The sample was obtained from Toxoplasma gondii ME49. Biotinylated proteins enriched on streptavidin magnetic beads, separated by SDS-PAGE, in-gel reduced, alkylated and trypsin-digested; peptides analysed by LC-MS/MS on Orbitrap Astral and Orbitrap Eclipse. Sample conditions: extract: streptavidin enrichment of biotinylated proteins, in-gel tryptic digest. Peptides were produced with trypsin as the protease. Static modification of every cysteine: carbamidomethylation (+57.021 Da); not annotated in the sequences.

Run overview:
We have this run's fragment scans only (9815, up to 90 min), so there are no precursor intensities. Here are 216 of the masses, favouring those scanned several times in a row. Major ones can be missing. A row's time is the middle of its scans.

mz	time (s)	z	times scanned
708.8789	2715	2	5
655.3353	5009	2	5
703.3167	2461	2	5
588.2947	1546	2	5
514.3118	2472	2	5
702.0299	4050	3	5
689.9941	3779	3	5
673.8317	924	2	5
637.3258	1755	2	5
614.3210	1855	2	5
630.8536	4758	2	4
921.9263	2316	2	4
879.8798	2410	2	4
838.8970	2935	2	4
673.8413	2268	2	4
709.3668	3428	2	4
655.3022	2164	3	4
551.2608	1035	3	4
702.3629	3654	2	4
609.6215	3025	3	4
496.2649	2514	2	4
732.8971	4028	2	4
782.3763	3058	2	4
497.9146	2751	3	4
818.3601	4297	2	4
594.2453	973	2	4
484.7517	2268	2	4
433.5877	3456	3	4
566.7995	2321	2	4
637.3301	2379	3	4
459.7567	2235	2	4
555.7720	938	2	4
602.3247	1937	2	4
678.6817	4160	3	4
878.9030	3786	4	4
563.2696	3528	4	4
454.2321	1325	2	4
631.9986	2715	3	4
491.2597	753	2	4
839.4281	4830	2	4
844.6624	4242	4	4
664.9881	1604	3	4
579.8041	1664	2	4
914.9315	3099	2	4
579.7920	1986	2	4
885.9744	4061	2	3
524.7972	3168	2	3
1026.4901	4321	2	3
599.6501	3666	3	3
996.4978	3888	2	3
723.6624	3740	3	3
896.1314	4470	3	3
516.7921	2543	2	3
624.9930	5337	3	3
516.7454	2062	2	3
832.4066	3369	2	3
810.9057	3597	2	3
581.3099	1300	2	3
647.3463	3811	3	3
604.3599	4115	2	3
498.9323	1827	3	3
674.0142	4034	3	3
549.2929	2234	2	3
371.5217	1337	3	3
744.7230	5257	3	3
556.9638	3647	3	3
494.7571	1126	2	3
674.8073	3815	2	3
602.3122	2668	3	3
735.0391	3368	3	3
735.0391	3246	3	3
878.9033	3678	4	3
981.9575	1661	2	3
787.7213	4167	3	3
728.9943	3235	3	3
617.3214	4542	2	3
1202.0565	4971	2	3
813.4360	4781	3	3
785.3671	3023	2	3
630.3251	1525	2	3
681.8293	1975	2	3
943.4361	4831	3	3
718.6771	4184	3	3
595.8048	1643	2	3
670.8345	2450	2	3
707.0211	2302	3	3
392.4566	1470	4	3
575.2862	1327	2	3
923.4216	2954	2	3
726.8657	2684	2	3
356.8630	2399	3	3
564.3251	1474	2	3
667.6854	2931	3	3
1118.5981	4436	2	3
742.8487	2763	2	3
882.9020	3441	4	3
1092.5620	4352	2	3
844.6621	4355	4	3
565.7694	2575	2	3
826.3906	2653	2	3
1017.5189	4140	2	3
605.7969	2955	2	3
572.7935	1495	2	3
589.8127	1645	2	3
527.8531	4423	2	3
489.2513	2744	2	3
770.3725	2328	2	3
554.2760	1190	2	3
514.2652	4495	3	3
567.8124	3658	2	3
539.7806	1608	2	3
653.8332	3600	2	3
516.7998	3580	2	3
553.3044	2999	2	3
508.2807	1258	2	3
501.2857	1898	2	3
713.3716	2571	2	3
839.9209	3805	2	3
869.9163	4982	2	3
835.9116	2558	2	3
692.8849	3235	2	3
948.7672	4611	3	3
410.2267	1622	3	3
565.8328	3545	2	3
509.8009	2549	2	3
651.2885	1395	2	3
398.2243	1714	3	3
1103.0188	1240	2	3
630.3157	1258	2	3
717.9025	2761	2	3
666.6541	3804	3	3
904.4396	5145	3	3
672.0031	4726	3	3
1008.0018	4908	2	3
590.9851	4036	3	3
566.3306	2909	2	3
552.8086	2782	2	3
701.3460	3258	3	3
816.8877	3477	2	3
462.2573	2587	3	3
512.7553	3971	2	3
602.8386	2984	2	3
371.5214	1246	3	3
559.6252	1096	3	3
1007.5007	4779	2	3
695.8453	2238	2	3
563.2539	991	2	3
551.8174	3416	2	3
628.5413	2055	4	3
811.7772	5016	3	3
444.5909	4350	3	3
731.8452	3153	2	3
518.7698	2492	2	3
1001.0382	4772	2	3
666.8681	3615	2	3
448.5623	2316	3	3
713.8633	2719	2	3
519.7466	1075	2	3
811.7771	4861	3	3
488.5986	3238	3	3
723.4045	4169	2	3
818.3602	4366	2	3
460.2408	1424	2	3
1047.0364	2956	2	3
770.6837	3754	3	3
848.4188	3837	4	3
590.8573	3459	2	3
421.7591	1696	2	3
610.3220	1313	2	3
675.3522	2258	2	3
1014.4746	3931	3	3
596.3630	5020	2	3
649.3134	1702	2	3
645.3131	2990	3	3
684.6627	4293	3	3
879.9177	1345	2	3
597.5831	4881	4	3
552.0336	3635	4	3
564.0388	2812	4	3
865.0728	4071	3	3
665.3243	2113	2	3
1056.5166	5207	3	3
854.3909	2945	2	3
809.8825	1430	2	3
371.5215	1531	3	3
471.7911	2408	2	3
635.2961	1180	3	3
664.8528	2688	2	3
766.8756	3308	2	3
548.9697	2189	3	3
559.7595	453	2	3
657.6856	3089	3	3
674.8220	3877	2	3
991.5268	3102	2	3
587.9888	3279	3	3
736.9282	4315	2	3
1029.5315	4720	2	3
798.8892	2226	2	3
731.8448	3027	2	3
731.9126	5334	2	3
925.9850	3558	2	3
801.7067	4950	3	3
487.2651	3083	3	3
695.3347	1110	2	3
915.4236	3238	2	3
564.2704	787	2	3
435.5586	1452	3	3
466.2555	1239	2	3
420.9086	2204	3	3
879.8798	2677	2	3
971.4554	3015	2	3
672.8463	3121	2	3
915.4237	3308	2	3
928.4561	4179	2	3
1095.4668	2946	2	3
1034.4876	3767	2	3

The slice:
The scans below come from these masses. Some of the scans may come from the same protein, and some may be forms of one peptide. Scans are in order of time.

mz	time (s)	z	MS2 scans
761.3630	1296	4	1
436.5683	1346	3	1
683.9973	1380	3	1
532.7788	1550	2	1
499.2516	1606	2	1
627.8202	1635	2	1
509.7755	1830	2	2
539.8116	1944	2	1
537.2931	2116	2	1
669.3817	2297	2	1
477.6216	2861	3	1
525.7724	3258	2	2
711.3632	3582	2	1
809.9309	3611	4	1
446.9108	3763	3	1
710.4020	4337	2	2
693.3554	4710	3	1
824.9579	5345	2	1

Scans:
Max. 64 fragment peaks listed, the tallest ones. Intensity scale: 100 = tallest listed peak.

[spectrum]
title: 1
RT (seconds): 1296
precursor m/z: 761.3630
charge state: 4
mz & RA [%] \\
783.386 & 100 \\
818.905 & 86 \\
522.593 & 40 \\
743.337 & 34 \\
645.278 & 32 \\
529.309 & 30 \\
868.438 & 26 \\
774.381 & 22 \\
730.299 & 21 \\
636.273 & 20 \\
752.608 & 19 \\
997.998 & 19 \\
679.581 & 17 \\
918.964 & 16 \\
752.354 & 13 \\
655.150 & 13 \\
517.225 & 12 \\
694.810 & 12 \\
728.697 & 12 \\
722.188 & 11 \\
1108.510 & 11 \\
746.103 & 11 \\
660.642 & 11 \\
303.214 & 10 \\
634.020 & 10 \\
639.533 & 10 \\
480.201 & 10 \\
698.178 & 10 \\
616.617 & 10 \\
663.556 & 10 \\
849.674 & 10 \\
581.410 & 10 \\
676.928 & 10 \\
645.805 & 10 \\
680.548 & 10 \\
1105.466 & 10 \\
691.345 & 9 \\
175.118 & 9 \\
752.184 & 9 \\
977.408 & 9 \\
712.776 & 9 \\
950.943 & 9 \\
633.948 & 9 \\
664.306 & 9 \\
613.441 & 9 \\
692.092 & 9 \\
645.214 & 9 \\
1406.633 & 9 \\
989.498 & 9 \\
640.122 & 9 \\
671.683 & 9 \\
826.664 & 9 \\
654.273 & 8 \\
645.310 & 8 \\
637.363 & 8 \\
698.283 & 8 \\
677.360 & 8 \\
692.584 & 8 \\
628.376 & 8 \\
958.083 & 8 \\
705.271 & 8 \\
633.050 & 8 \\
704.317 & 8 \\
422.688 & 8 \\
Annotated peaks:
y1: 175.118
y2: 303.214
y4: 529.309
y5: 628.376
y12 2+: 691.345
y14 2+: 783.386
y14 3+: 522.593
y15 2+: 818.905
y16 2+: 868.438
y17 2+: 918.964
y19 2+: 997.998
b9: 977.408
b11: 1105.466
b14: 1406.633
y14-H2O 2+: 774.381
b8-H2O 2+: 422.688
b9-H2O 2+: 480.201
b13-H2O 2+: 645.278
b14-H2O 2+: 694.810
First choice: DKETESATDAGTTVAPSDTQSNAHVPEKR, 0.90
Protein: Uncharacterized protein (TGME49_205320, S8GN45)

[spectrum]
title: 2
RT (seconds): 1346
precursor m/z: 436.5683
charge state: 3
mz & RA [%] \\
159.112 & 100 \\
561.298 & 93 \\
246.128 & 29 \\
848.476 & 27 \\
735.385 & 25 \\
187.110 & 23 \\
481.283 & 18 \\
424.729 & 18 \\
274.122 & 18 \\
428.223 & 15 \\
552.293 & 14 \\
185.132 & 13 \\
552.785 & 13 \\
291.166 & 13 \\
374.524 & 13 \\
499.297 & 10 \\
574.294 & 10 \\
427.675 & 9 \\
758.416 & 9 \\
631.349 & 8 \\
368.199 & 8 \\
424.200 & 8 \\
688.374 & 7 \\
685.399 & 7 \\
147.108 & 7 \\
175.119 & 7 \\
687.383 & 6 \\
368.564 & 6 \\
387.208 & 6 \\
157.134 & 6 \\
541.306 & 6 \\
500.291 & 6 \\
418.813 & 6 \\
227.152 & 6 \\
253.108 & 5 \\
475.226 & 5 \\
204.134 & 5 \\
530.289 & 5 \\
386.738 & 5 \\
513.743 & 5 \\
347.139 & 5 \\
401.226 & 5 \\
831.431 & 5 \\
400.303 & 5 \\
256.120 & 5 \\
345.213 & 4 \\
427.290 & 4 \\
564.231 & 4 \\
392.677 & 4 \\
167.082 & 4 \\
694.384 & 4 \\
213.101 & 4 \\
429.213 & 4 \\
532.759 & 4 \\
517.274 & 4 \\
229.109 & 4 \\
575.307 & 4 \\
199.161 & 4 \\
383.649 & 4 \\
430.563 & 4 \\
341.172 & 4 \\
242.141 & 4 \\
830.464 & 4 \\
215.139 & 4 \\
Annotated peaks:
y2: 204.134
y3: 291.166
y4: 428.223
y5: 541.306
y7: 735.385
y7 2+: 368.199
y8: 848.476
y9 2+: 481.283
y10 2+: 561.298
b2: 187.110
b3: 347.139
b10 2+: 552.785
y8-H2O: 830.464
y10-H2O 2+: 552.293
a2: 159.112
precursor-H2O 3+: 430.563
CL-CO internal: 246.128
CL internal: 274.122
CLL internal: 387.208
First choice: SVCLLGHLHSGK, 0.99
Protein: Elongation factor 2 family protein (TGME49_286080, S8GGS4)

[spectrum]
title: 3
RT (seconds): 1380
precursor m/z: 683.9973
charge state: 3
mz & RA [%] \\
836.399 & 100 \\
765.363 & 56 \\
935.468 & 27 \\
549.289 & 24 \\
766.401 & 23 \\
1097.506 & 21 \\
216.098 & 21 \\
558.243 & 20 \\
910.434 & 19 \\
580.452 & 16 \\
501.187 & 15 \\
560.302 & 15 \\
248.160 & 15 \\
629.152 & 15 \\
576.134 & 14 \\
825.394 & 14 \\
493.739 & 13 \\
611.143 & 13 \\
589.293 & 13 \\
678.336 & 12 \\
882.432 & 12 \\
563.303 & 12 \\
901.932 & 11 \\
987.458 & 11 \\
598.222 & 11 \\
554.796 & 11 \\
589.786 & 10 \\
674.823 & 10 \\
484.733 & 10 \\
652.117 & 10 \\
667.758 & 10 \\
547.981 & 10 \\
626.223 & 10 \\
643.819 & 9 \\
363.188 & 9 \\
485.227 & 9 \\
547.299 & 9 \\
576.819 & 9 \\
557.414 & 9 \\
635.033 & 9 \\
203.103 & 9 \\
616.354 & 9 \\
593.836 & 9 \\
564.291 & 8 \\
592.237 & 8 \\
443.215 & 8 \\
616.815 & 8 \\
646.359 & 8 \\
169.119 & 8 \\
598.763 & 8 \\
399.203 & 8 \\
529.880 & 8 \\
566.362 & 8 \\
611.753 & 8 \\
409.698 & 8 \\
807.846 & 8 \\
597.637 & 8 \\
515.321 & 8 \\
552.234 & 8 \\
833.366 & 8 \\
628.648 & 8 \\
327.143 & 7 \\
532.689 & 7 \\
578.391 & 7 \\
Annotated peaks:
y2: 248.160
y3: 363.188
y5: 563.303
y6: 678.336
y7: 765.363
y8: 836.399
y9: 935.468
y15 2+: 766.401
b9: 987.458
y8-H2O 2+: 409.698
b7-H2O: 825.394
b9-H2O 2+: 485.227
b10-H2O: 1097.506
a2: 203.103
SQ internal: 216.098
First choice: ETCQKPVGSQVASDSLDTK, 0.99
Protein: Uncharacterized protein (TGME49_205320, S8GN45)

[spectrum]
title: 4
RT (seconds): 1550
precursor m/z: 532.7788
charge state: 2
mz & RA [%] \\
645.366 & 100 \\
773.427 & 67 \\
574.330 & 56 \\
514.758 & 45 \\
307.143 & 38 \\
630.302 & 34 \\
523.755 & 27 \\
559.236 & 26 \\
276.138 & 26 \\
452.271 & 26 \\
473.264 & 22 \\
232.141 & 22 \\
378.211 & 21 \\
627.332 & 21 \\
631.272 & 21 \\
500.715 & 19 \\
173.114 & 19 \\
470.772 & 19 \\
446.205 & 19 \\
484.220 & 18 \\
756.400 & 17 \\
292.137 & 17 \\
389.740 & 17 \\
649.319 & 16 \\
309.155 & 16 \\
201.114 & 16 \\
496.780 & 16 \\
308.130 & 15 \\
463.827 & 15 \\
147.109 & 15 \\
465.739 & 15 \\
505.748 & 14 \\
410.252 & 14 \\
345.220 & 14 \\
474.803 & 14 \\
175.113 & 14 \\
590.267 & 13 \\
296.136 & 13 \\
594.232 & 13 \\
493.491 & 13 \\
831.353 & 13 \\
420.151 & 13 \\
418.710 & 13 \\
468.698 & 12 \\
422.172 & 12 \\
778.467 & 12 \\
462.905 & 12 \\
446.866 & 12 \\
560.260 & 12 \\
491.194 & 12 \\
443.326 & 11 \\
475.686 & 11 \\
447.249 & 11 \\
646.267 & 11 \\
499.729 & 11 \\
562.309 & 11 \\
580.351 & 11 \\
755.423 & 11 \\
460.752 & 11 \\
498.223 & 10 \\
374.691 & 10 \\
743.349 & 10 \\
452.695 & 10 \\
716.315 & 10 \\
Annotated peaks:
y2: 232.141
y3: 345.220
y5: 574.330
y6: 645.366
y7: 773.427
y8 2+: 460.752
y7-H2O: 755.423
y7-NH3: 756.400
y7-H2O 2+: 378.211
First choice: SGFQATQLGR, 0.99
Protein: deoxyhypusine synthase (TGME49_235620, A0A125YU47)

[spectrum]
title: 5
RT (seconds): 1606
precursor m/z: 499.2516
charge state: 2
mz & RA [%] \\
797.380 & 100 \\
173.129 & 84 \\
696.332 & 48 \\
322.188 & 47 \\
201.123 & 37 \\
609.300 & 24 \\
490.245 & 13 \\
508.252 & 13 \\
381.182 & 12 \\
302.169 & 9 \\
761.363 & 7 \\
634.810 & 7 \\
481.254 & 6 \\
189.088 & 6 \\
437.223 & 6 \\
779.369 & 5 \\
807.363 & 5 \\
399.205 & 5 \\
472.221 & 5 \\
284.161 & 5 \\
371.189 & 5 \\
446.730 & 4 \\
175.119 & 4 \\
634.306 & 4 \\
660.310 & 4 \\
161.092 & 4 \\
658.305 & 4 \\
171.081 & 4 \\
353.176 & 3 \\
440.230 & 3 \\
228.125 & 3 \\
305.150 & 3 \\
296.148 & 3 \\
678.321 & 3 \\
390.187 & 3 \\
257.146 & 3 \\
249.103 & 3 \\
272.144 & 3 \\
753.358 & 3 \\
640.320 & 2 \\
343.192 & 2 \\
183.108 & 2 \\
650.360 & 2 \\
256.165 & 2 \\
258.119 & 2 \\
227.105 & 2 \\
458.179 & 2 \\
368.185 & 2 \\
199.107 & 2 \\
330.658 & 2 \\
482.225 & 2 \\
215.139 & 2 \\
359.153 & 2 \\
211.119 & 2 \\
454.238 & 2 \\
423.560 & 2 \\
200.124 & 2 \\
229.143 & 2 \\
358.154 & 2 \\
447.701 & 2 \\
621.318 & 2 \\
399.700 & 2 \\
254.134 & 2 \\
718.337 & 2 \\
Annotated peaks:
y1: 175.119
y2: 322.188
y4: 508.252
y5: 609.300
y5 2+: 305.150
y6: 696.332
y7: 797.380
b2: 201.123
b3: 302.169
y4-H2O: 490.245
y5-H2O 2+: 296.148
y6-H2O: 678.321
y7-H2O: 779.369
y7-H2O 2+: 390.187
y8-H2O 2+: 446.730
b3-H2O: 284.161
b4-H2O: 371.189
b7-H2O: 658.305
a2: 173.129
TS-CO internal: 161.092
TS internal: 189.088
LT internal: 215.139
First choice: SLTSTADFR, 0.99
Protein: Uncharacterized protein (TGME49_205320, S8GN45)

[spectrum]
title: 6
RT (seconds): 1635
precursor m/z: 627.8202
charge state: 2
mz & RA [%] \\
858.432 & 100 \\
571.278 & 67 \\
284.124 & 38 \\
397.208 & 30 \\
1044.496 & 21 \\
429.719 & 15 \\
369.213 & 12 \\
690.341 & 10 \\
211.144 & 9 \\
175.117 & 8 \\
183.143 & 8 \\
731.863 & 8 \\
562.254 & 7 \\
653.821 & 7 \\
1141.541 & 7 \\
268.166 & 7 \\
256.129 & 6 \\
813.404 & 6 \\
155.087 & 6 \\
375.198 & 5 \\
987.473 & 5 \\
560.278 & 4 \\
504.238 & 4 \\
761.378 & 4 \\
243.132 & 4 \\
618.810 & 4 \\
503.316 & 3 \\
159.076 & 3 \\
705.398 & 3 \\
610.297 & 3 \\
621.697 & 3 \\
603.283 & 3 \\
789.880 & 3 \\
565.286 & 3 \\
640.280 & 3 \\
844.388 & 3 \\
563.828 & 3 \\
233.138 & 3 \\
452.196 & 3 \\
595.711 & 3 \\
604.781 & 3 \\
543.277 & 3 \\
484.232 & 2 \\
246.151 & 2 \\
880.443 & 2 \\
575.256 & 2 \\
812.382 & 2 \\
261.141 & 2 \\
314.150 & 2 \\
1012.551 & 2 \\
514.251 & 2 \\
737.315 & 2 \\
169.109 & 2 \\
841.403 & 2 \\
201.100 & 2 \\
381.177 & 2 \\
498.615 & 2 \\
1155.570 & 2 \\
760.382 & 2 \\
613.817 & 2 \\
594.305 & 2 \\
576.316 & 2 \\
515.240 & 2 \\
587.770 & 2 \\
Annotated peaks:
y1: 175.117
y3: 375.198
y4: 504.238
y6: 690.341
y7: 761.378
y8: 858.432
y8 2+: 429.719
y9: 987.473
y10: 1044.496
y11: 1141.541
y11 2+: 571.278
b2: 211.144
b3: 268.166
b4: 397.208
b9: 880.443
y8-NH3: 841.403
a4: 369.213
precursor-H2O 2+: 618.810
AS internal: 159.076
PAS internal: 256.129
PGE internal: 284.124
PGEP internal: 381.177
First choice: LPGEPASVEAER, 0.99
Protein: Elongation factor 2 family protein (TGME49_286080, S8GGS4)

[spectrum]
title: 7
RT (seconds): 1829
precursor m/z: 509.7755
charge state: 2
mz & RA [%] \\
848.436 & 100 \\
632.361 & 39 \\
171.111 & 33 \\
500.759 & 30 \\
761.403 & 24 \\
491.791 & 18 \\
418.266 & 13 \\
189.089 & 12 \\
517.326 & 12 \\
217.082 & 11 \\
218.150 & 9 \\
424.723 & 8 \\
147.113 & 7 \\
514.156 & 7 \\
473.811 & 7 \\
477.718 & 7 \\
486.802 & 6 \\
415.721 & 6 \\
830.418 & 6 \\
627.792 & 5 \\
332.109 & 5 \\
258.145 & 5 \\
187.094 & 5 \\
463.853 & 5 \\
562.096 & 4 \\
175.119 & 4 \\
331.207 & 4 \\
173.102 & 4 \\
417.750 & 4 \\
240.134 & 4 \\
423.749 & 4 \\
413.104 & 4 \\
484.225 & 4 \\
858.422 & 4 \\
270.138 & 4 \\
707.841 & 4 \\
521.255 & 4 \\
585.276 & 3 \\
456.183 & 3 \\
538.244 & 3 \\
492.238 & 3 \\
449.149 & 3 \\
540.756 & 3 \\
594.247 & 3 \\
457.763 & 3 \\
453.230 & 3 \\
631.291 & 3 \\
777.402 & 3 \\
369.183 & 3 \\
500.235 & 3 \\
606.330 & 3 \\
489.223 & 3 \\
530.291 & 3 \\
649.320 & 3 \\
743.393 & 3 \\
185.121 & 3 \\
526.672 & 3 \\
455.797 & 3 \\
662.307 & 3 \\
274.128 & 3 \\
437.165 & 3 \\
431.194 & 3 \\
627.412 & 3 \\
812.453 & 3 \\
Annotated peaks:
y1: 147.113
y2: 218.150
y4: 418.266
y6: 632.361
y7: 761.403
y8: 848.436
y8 2+: 424.723
b2: 171.111
b3: 258.145
y7-H2O: 743.393
y8-H2O: 830.418
b3-H2O: 240.134
SE internal: 217.082
SED internal: 332.109
First choice: GLSEDVSIAK, 0.99
Protein: Elongation factor 2 family protein (TGME49_286080, S8GGS4)

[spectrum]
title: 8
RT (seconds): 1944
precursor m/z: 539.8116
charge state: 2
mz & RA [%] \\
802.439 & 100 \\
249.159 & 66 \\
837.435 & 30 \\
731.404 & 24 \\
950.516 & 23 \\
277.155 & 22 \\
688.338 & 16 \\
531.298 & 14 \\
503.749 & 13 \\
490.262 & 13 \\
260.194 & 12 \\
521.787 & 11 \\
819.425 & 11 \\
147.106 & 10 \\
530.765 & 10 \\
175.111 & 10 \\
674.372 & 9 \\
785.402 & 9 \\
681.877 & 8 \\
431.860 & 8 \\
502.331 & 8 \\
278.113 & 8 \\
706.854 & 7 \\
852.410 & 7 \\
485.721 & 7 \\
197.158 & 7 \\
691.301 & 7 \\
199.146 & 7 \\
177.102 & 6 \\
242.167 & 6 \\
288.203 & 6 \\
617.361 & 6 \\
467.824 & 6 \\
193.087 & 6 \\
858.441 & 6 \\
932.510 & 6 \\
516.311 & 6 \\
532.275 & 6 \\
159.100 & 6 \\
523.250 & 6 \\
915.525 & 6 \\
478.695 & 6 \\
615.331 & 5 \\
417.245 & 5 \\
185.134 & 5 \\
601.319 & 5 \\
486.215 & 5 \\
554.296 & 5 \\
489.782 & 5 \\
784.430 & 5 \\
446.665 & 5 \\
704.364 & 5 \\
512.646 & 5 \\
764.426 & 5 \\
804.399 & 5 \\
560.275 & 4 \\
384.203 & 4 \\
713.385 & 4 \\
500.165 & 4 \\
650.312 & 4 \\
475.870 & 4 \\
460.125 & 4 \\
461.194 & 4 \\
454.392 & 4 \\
Annotated peaks:
y2: 260.194
y4: 502.331
y6: 674.372
y7: 837.435
y8: 950.516
b7: 819.425
b8: 932.510
b5-NH3: 560.275
precursor-NH3 2+: 531.298
First choice: KLYGDLELK, 0.99
Protein: Elongation factor 2 family protein (TGME49_286080, S8GGS4)

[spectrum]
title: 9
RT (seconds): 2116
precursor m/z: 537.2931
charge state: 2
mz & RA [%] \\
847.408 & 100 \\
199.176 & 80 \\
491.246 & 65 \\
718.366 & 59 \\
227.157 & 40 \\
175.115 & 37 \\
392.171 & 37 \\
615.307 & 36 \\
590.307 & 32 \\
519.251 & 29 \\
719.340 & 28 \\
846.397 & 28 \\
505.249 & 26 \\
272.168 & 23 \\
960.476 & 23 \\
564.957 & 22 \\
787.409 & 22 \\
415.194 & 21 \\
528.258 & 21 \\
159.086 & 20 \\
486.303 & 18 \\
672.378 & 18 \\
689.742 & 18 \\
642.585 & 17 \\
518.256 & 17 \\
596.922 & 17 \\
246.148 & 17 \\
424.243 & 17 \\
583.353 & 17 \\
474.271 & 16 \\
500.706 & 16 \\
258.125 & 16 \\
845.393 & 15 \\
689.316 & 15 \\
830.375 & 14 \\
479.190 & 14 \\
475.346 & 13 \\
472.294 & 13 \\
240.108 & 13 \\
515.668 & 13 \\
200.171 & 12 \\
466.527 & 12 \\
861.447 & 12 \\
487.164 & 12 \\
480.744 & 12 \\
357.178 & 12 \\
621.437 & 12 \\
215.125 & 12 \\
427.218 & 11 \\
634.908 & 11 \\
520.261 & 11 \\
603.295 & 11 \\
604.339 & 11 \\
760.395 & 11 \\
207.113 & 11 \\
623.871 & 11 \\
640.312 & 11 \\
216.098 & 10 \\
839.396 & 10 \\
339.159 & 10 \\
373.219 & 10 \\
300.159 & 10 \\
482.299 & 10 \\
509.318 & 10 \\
Annotated peaks:
y3: 392.171
y4: 491.246
y5: 590.307
y6: 718.366
y7: 847.408
y8: 960.476
y8 2+: 480.744
b5: 583.353
y7-NH3: 830.375
EQV internal: 357.178
First choice: LLEQVVGCR, 0.99
Protein: Vacuolar protein sorting-associated protein 35 (TGME49_242660, A0A125YH52)

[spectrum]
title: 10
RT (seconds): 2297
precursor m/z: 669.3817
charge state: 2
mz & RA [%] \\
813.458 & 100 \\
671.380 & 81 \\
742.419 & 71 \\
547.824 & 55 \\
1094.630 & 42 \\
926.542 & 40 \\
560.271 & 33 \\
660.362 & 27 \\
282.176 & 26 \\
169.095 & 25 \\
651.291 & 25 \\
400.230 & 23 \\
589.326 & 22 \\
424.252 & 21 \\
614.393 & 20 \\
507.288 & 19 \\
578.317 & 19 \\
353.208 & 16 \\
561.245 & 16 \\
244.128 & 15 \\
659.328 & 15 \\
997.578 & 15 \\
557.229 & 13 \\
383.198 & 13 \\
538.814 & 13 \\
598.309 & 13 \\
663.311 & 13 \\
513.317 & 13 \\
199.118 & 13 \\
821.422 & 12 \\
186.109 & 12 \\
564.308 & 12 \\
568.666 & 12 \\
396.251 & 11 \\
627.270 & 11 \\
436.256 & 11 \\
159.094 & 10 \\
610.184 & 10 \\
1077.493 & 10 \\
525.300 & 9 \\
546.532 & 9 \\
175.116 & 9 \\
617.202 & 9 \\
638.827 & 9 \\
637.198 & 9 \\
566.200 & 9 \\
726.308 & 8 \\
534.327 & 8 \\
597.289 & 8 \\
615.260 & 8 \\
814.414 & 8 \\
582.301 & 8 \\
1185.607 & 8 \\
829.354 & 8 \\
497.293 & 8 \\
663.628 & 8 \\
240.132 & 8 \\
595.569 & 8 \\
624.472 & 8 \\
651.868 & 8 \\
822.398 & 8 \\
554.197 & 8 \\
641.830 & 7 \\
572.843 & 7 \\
Annotated peaks:
y1: 175.116
y4: 400.230
y5: 513.317
y7: 671.380
y8: 742.419
y9: 813.458
y10: 926.542
y11: 997.578
y12: 1094.630
y12 2+: 547.824
b3: 244.128
b6: 525.300
y4-NH3: 383.198
y12-H2O 2+: 538.814
b6-H2O: 507.288
precursor-H2O 2+: 660.362
PALAA internal: 424.252
First choice: AATPALAAGTLPAGR, 0.99
Protein: Oxidoreductase, 2OG-Fe(II) oxygenase family protein (TGME49_290920, S8G8I7)

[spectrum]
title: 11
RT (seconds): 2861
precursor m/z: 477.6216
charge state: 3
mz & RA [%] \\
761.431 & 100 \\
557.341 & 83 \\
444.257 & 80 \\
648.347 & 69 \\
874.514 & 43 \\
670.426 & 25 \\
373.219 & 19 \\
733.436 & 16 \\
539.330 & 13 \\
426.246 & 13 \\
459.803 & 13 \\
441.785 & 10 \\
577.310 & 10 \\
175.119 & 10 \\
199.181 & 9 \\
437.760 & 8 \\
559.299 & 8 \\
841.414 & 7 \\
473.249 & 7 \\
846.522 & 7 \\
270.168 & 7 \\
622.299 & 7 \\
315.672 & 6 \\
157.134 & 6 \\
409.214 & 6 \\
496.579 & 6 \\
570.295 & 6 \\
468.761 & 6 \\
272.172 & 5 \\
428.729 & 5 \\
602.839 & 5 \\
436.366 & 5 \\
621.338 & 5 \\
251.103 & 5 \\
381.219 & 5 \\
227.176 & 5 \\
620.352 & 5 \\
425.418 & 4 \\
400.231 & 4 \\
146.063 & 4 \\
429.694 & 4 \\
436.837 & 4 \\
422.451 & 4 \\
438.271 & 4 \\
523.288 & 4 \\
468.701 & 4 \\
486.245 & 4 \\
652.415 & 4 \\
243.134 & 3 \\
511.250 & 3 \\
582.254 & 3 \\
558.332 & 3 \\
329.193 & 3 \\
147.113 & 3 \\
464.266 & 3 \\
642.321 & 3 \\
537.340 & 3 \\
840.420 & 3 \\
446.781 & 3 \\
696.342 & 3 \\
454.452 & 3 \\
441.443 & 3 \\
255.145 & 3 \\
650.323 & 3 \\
Annotated peaks:
y1: 175.119
y2: 272.172
y3: 373.219
y4: 444.257
y5: 557.341
y6: 670.426
b5: 577.310
b6: 648.347
b7: 761.431
b7 2+: 381.219
b8: 874.514
b8 2+: 437.760
y2-NH3: 255.145
y4-H2O: 426.246
y5-H2O: 539.330
y5-H2O 2+: 270.168
y6-H2O: 652.415
b4-NH3: 473.249
b5-H2O: 559.299
b6-H2O 2+: 315.672
a6: 620.352
a7: 733.436
a8: 846.522
LL-CO internal: 199.181
LL internal: 227.176
YS internal: 251.103
First choice: RVAYSALLLATPR, 0.99
Protein: Elongation factor 2 family protein (TGME49_286080, S8GGS4)

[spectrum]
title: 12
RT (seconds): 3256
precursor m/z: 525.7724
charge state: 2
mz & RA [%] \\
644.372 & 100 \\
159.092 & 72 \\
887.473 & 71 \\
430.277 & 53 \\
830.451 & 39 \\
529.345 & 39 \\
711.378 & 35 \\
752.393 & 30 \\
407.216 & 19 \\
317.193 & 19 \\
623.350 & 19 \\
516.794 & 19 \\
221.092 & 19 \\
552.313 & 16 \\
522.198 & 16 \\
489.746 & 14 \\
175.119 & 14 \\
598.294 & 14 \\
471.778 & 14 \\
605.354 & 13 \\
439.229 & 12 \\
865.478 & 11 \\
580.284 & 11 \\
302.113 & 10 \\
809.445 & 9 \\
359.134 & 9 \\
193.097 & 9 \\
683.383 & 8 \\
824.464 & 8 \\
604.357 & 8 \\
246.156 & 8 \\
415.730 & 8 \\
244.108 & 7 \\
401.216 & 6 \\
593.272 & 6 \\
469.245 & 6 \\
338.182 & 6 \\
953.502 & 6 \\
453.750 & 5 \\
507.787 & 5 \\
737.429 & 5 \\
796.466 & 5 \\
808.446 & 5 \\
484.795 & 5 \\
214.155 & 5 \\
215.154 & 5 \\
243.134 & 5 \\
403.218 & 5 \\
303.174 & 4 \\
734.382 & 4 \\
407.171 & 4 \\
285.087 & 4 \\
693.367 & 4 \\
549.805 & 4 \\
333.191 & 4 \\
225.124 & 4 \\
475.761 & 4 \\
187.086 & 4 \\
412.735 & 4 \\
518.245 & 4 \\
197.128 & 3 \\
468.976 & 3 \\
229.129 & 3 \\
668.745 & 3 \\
Annotated peaks:
y1: 175.119
y2: 246.156
y3: 317.193
y4: 430.277
y5: 529.345
y6: 644.372
y7: 830.451
y7 2+: 415.730
y8: 887.473
b2: 221.092
b3: 407.171
b4: 522.198
y2-NH3: 229.129
y7-NH3 2+: 407.216
a2: 193.097
GW internal: 244.108
WD internal: 302.113
GWD internal: 359.134
imm. W: 159.092
First choice: YGWDVLAAR, 0.99
Protein: Elongation factor 2 family protein (TGME49_286080, S8GGS4)

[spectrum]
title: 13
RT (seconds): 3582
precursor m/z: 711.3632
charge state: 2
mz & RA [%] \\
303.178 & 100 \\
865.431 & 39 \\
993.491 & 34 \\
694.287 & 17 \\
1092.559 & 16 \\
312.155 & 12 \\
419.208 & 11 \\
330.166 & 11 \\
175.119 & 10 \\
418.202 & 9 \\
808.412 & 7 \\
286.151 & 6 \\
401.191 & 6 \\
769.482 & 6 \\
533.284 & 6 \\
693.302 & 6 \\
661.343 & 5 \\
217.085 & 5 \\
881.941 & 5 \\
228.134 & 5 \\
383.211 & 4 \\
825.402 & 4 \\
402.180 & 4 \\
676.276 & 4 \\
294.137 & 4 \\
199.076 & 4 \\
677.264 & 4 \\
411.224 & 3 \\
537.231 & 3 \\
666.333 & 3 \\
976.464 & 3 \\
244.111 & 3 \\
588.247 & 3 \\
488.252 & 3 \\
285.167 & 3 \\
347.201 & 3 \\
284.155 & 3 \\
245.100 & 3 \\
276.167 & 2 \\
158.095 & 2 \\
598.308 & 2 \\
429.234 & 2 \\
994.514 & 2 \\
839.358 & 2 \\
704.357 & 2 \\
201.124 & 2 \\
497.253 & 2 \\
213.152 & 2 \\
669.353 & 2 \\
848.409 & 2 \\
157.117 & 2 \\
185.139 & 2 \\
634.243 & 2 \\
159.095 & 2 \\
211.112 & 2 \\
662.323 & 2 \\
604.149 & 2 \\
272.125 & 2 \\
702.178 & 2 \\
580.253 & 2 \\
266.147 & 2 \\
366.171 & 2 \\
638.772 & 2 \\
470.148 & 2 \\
Annotated peaks:
y1: 175.119
y2: 276.167
y3: 347.201
y4: 533.284
y5: 661.343
y6: 808.412
y7: 865.431
y8: 993.491
y8 2+: 497.253
y9: 1092.559
b2: 217.085
b3: 330.166
b4: 429.234
y1-NH3: 158.095
y7-NH3: 848.409
y8-NH3: 976.464
b3-H2O: 312.155
b4-H2O: 411.224
First choice: ESIVQGFQWATR, 0.99
Protein: Elongation factor 2 family protein (TGME49_286080, S8GGS4)

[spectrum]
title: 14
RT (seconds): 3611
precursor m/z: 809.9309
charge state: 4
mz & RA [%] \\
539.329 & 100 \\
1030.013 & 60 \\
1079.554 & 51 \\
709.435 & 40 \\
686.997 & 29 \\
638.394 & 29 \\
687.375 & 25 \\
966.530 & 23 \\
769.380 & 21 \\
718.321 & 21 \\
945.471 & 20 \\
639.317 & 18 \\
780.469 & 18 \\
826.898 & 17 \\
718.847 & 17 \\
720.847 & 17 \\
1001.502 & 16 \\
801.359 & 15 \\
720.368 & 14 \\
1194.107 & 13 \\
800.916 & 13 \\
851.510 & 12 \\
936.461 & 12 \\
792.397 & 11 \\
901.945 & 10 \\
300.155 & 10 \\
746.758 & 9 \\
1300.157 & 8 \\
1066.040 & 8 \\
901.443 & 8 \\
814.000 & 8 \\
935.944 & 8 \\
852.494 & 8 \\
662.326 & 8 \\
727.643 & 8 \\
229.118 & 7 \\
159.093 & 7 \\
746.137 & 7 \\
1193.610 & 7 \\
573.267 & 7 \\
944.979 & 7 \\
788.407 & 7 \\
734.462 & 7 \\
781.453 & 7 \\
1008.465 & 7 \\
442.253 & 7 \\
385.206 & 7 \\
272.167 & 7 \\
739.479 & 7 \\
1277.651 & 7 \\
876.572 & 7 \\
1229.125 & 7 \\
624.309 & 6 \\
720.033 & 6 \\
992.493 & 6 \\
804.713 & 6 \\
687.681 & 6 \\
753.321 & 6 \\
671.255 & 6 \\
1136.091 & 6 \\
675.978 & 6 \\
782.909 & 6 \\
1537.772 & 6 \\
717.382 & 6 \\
Annotated peaks:
y5: 539.329
y6: 638.394
y7: 709.435
y8: 780.469
y9: 851.510
y10: 966.530
b19 2+: 901.443
b21 2+: 1001.502
b22 2+: 1030.013
b23 2+: 1079.554
b23 3+: 720.033
b24 2+: 1136.091
b25 2+: 1193.610
b26 2+: 1229.125
b28 2+: 1300.157
b20-H2O 2+: 935.944
b21-H2O 2+: 992.493
LD internal: 229.118
LDA internal: 300.155
GVLD internal: 385.206
b23 3+ 13C: 720.368
b19 2+ 13C: 901.945
b25 2+ 13C: 1194.107
First choice: ATDPTHAGSSPSAVRPPTASLGVLDAAAVPVAPR, 0.90
Protein: Oxidoreductase, 2OG-Fe(II) oxygenase family protein (TGME49_290920, S8G8I7)

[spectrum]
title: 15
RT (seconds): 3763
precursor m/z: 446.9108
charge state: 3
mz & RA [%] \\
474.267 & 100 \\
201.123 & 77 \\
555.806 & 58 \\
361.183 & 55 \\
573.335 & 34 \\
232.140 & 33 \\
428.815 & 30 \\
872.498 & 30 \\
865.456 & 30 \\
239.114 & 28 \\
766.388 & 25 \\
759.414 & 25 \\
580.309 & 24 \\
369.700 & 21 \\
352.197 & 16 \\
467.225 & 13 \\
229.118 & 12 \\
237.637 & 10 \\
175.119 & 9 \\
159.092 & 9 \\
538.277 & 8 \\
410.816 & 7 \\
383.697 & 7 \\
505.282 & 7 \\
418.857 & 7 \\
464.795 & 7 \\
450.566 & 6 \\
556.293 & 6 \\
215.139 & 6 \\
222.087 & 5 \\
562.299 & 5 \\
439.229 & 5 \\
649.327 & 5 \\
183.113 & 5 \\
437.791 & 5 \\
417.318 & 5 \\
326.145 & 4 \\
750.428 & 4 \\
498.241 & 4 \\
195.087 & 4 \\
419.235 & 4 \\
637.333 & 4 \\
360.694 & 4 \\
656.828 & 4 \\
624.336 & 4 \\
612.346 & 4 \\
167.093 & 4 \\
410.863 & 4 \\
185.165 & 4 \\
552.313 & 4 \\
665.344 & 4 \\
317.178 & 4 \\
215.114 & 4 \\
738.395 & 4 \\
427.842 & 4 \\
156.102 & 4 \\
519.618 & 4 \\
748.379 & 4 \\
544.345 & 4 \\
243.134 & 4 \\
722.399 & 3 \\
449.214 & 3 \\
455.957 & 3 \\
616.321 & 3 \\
Annotated peaks:
y1: 175.119
y2: 232.140
y3: 361.183
y4: 474.267
y4 2+: 237.637
y5: 573.335
y6: 759.414
y7: 872.498
y8 2+: 505.282
y9 2+: 555.806
y10 2+: 612.346
b2: 229.118
b4: 467.225
b5: 580.309
b6: 766.388
b6 2+: 383.697
b7: 865.456
y2-NH3: 215.114
b4-H2O: 449.214
b5-H2O: 562.299
b6-H2O: 748.379
a2: 201.123
a4: 439.229
a5: 552.313
a6: 738.395
IT internal: 215.139
TH internal: 239.114
LE internal: 243.134
ITH internal: 352.197
THLW internal: 538.277
imm. W: 159.092
First choice: DITHLWVLEGR, 0.99
Protein: Elongation factor 2 family protein (TGME49_286080, S8GGS4)

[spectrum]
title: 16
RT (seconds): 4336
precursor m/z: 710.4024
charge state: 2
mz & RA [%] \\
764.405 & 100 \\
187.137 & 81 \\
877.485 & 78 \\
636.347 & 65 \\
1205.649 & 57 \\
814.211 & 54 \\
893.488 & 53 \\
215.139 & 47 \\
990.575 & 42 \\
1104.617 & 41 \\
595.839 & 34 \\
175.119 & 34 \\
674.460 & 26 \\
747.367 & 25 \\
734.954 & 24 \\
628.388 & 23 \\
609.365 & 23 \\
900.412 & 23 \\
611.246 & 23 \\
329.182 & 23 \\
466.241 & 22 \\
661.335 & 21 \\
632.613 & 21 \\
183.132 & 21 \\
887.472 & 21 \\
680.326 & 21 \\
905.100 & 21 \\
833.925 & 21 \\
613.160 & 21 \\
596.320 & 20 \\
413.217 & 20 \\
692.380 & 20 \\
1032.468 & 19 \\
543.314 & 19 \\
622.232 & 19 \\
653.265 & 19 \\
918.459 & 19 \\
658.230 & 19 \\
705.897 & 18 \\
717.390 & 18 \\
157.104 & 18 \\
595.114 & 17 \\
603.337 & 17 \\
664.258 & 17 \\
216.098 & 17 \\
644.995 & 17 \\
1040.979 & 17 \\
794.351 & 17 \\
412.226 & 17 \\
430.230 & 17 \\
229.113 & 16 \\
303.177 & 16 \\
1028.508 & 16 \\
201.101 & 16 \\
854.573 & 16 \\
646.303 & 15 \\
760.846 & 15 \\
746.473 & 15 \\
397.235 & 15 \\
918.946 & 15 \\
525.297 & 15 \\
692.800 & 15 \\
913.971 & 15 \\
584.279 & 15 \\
Annotated peaks:
y1: 175.119
y3: 303.177
y4: 466.241
y6: 636.347
y7: 764.405
y8: 877.485
y9: 990.575
y10: 1104.617
y11 2+: 603.337
b2: 215.139
b4: 430.230
b5: 543.314
LTN internal: 329.182
First choice: TLTNLLQGLYGAR, 0.99
Protein: CDP-diacylglycerol--inositol 3-phosphatidyltransferase (TGME49_207710, A0A125YUF8)

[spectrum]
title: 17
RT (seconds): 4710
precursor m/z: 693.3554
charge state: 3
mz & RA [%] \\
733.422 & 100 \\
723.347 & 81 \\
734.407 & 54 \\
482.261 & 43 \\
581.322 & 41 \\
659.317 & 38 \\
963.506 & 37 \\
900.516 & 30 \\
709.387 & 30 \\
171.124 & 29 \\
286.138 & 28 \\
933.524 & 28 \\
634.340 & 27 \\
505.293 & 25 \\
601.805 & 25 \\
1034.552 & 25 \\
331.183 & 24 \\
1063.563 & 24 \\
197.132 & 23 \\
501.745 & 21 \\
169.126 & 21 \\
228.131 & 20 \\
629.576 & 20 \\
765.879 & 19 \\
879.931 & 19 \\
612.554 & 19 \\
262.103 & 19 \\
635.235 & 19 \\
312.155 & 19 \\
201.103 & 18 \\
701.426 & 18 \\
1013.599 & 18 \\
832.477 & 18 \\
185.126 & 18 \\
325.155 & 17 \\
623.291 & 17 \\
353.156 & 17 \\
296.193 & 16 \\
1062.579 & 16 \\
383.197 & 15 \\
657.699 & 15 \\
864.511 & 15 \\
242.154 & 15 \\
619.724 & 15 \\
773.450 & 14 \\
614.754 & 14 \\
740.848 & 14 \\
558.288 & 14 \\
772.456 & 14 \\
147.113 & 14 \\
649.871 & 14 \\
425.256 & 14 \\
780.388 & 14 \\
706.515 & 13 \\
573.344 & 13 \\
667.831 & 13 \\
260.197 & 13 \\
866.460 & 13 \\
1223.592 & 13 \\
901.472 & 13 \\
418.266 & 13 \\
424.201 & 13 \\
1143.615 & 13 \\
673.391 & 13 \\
Annotated peaks:
y1: 147.113
y2: 260.197
y4: 418.266
y5: 505.293
y6: 634.340
y8: 832.477
y9: 933.524
b3: 286.138
b4: 383.197
b5: 482.261
b7: 709.387
y13-NH3 2+: 740.848
DPV internal: 312.155
First choice: VADPVVQFCETVVESSALK, 0.99
Protein: Elongation factor 2 family protein (TGME49_286080, S8GGS4)

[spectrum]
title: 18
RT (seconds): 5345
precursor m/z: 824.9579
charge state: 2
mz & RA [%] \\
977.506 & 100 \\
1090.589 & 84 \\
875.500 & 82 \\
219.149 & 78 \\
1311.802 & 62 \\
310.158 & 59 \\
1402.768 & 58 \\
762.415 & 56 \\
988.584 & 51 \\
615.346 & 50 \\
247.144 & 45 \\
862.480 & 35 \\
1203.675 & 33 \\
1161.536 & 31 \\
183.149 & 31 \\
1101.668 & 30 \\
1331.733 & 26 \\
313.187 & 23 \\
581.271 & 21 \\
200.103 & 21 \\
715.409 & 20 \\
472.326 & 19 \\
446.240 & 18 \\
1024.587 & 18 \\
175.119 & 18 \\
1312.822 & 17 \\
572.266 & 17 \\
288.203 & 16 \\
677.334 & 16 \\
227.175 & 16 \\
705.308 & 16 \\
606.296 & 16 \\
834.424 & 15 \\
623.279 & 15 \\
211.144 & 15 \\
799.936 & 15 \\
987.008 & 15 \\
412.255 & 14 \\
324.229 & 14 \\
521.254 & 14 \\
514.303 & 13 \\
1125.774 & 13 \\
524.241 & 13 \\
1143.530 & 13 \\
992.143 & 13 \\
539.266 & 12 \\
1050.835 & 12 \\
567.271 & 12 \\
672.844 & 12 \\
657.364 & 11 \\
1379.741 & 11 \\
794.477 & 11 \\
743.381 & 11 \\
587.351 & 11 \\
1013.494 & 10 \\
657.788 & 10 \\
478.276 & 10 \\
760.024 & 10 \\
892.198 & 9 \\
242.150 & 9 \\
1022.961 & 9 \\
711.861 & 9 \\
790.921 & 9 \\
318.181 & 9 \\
Annotated peaks:
y1: 175.119
y2: 288.203
y4: 472.326
y5: 587.351
y6: 715.409
y7: 862.480
y8: 977.506
y9: 1090.589
y10: 1203.675
y11: 1331.733
y12: 1402.768
b2: 247.144
b3: 318.181
b4: 446.240
y11-H2O 2+: 657.364
a2: 219.149
AQL internal: 313.187
VAQL internal: 412.255
First choice: FVAQLLDFQDALLR, 0.99
Protein: Uncharacterized protein (TGME49_318390, A0A125YN06)

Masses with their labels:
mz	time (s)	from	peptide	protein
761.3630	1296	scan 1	DKETESATDAGTTVAPSDTQSNAHVPEKR	Uncharacterized protein (S8GN45)
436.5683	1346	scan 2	SVCLLGHLHSGK	Elongation factor 2 family protein (S8GGS4)
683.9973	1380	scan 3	ETCQKPVGSQVASDSLDTK	Uncharacterized protein (S8GN45)
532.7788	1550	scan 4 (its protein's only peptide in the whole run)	SGFQATQLGR	deoxyhypusine synthase (A0A125YU47) (rests on one peptide)
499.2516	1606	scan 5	SLTSTADFR	Uncharacterized protein (S8GN45)
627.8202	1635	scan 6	LPGEPASVEAER	Elongation factor 2 family protein (S8GGS4)
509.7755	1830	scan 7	GLSEDVSIAK	Elongation factor 2 family protein (S8GGS4)
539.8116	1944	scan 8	KLYGDLELK	Elongation factor 2 family protein (S8GGS4)
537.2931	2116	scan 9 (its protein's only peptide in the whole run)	LLEQVVGCR	Vacuolar protein sorting-associated protein 35 (A0A125YH52) (rests on one peptide)
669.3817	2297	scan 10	AATPALAAGTLPAGR	Oxidoreductase, 2OG-Fe(II) oxygenase family protein (S8G8I7)
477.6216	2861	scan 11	RVAYSALLLATPR	Elongation factor 2 family protein (S8GGS4)
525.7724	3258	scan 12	YGWDVLAAR	Elongation factor 2 family protein (S8GGS4)
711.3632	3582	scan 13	ESIVQGFQWATR	Elongation factor 2 family protein (S8GGS4)
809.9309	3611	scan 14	ATDPTHAGSSPSAVRPPTASLGVLDAAAVPVAPR	Oxidoreductase, 2OG-Fe(II) oxygenase family protein (S8G8I7)
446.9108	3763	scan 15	DITHLWVLEGR	Elongation factor 2 family protein (S8GGS4)
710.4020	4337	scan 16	TLTNLLQGLYGAR	CDP-diacylglycerol--inositol 3-phosphatidyltransferase (A0A125YUF8)
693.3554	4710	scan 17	VADPVVQFCETVVESSALK	Elongation factor 2 family protein (S8GGS4)
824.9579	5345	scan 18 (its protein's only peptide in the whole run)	FVAQLLDFQDALLR	Uncharacterized protein (A0A125YN06) (rests on one peptide)

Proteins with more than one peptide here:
- Scans 1, 3 and 5: 3 peptides of Uncharacterized protein (TGME49_205320, S8GN45). These scans cover residues 125-153, 188-206 and 402-410 of its 655 residues.
- Scans 2, 6, 7, 8, 11, 12, 13, 15 and 17: 9 peptides of Elongation factor 2 family protein (TGME49_286080, S8GGS4). These scans cover residues 137-148, 356-367, 565-575, 685-712, 761-769, 803-814, 853-865 and 981-990 of its 1008 residues.
- Scans 10 and 14: 2 peptides of Oxidoreductase, 2OG-Fe(II) oxygenase family protein (TGME49_290920, S8G8I7). These scans cover residues 88-121 and 331-345 of its 967 residues.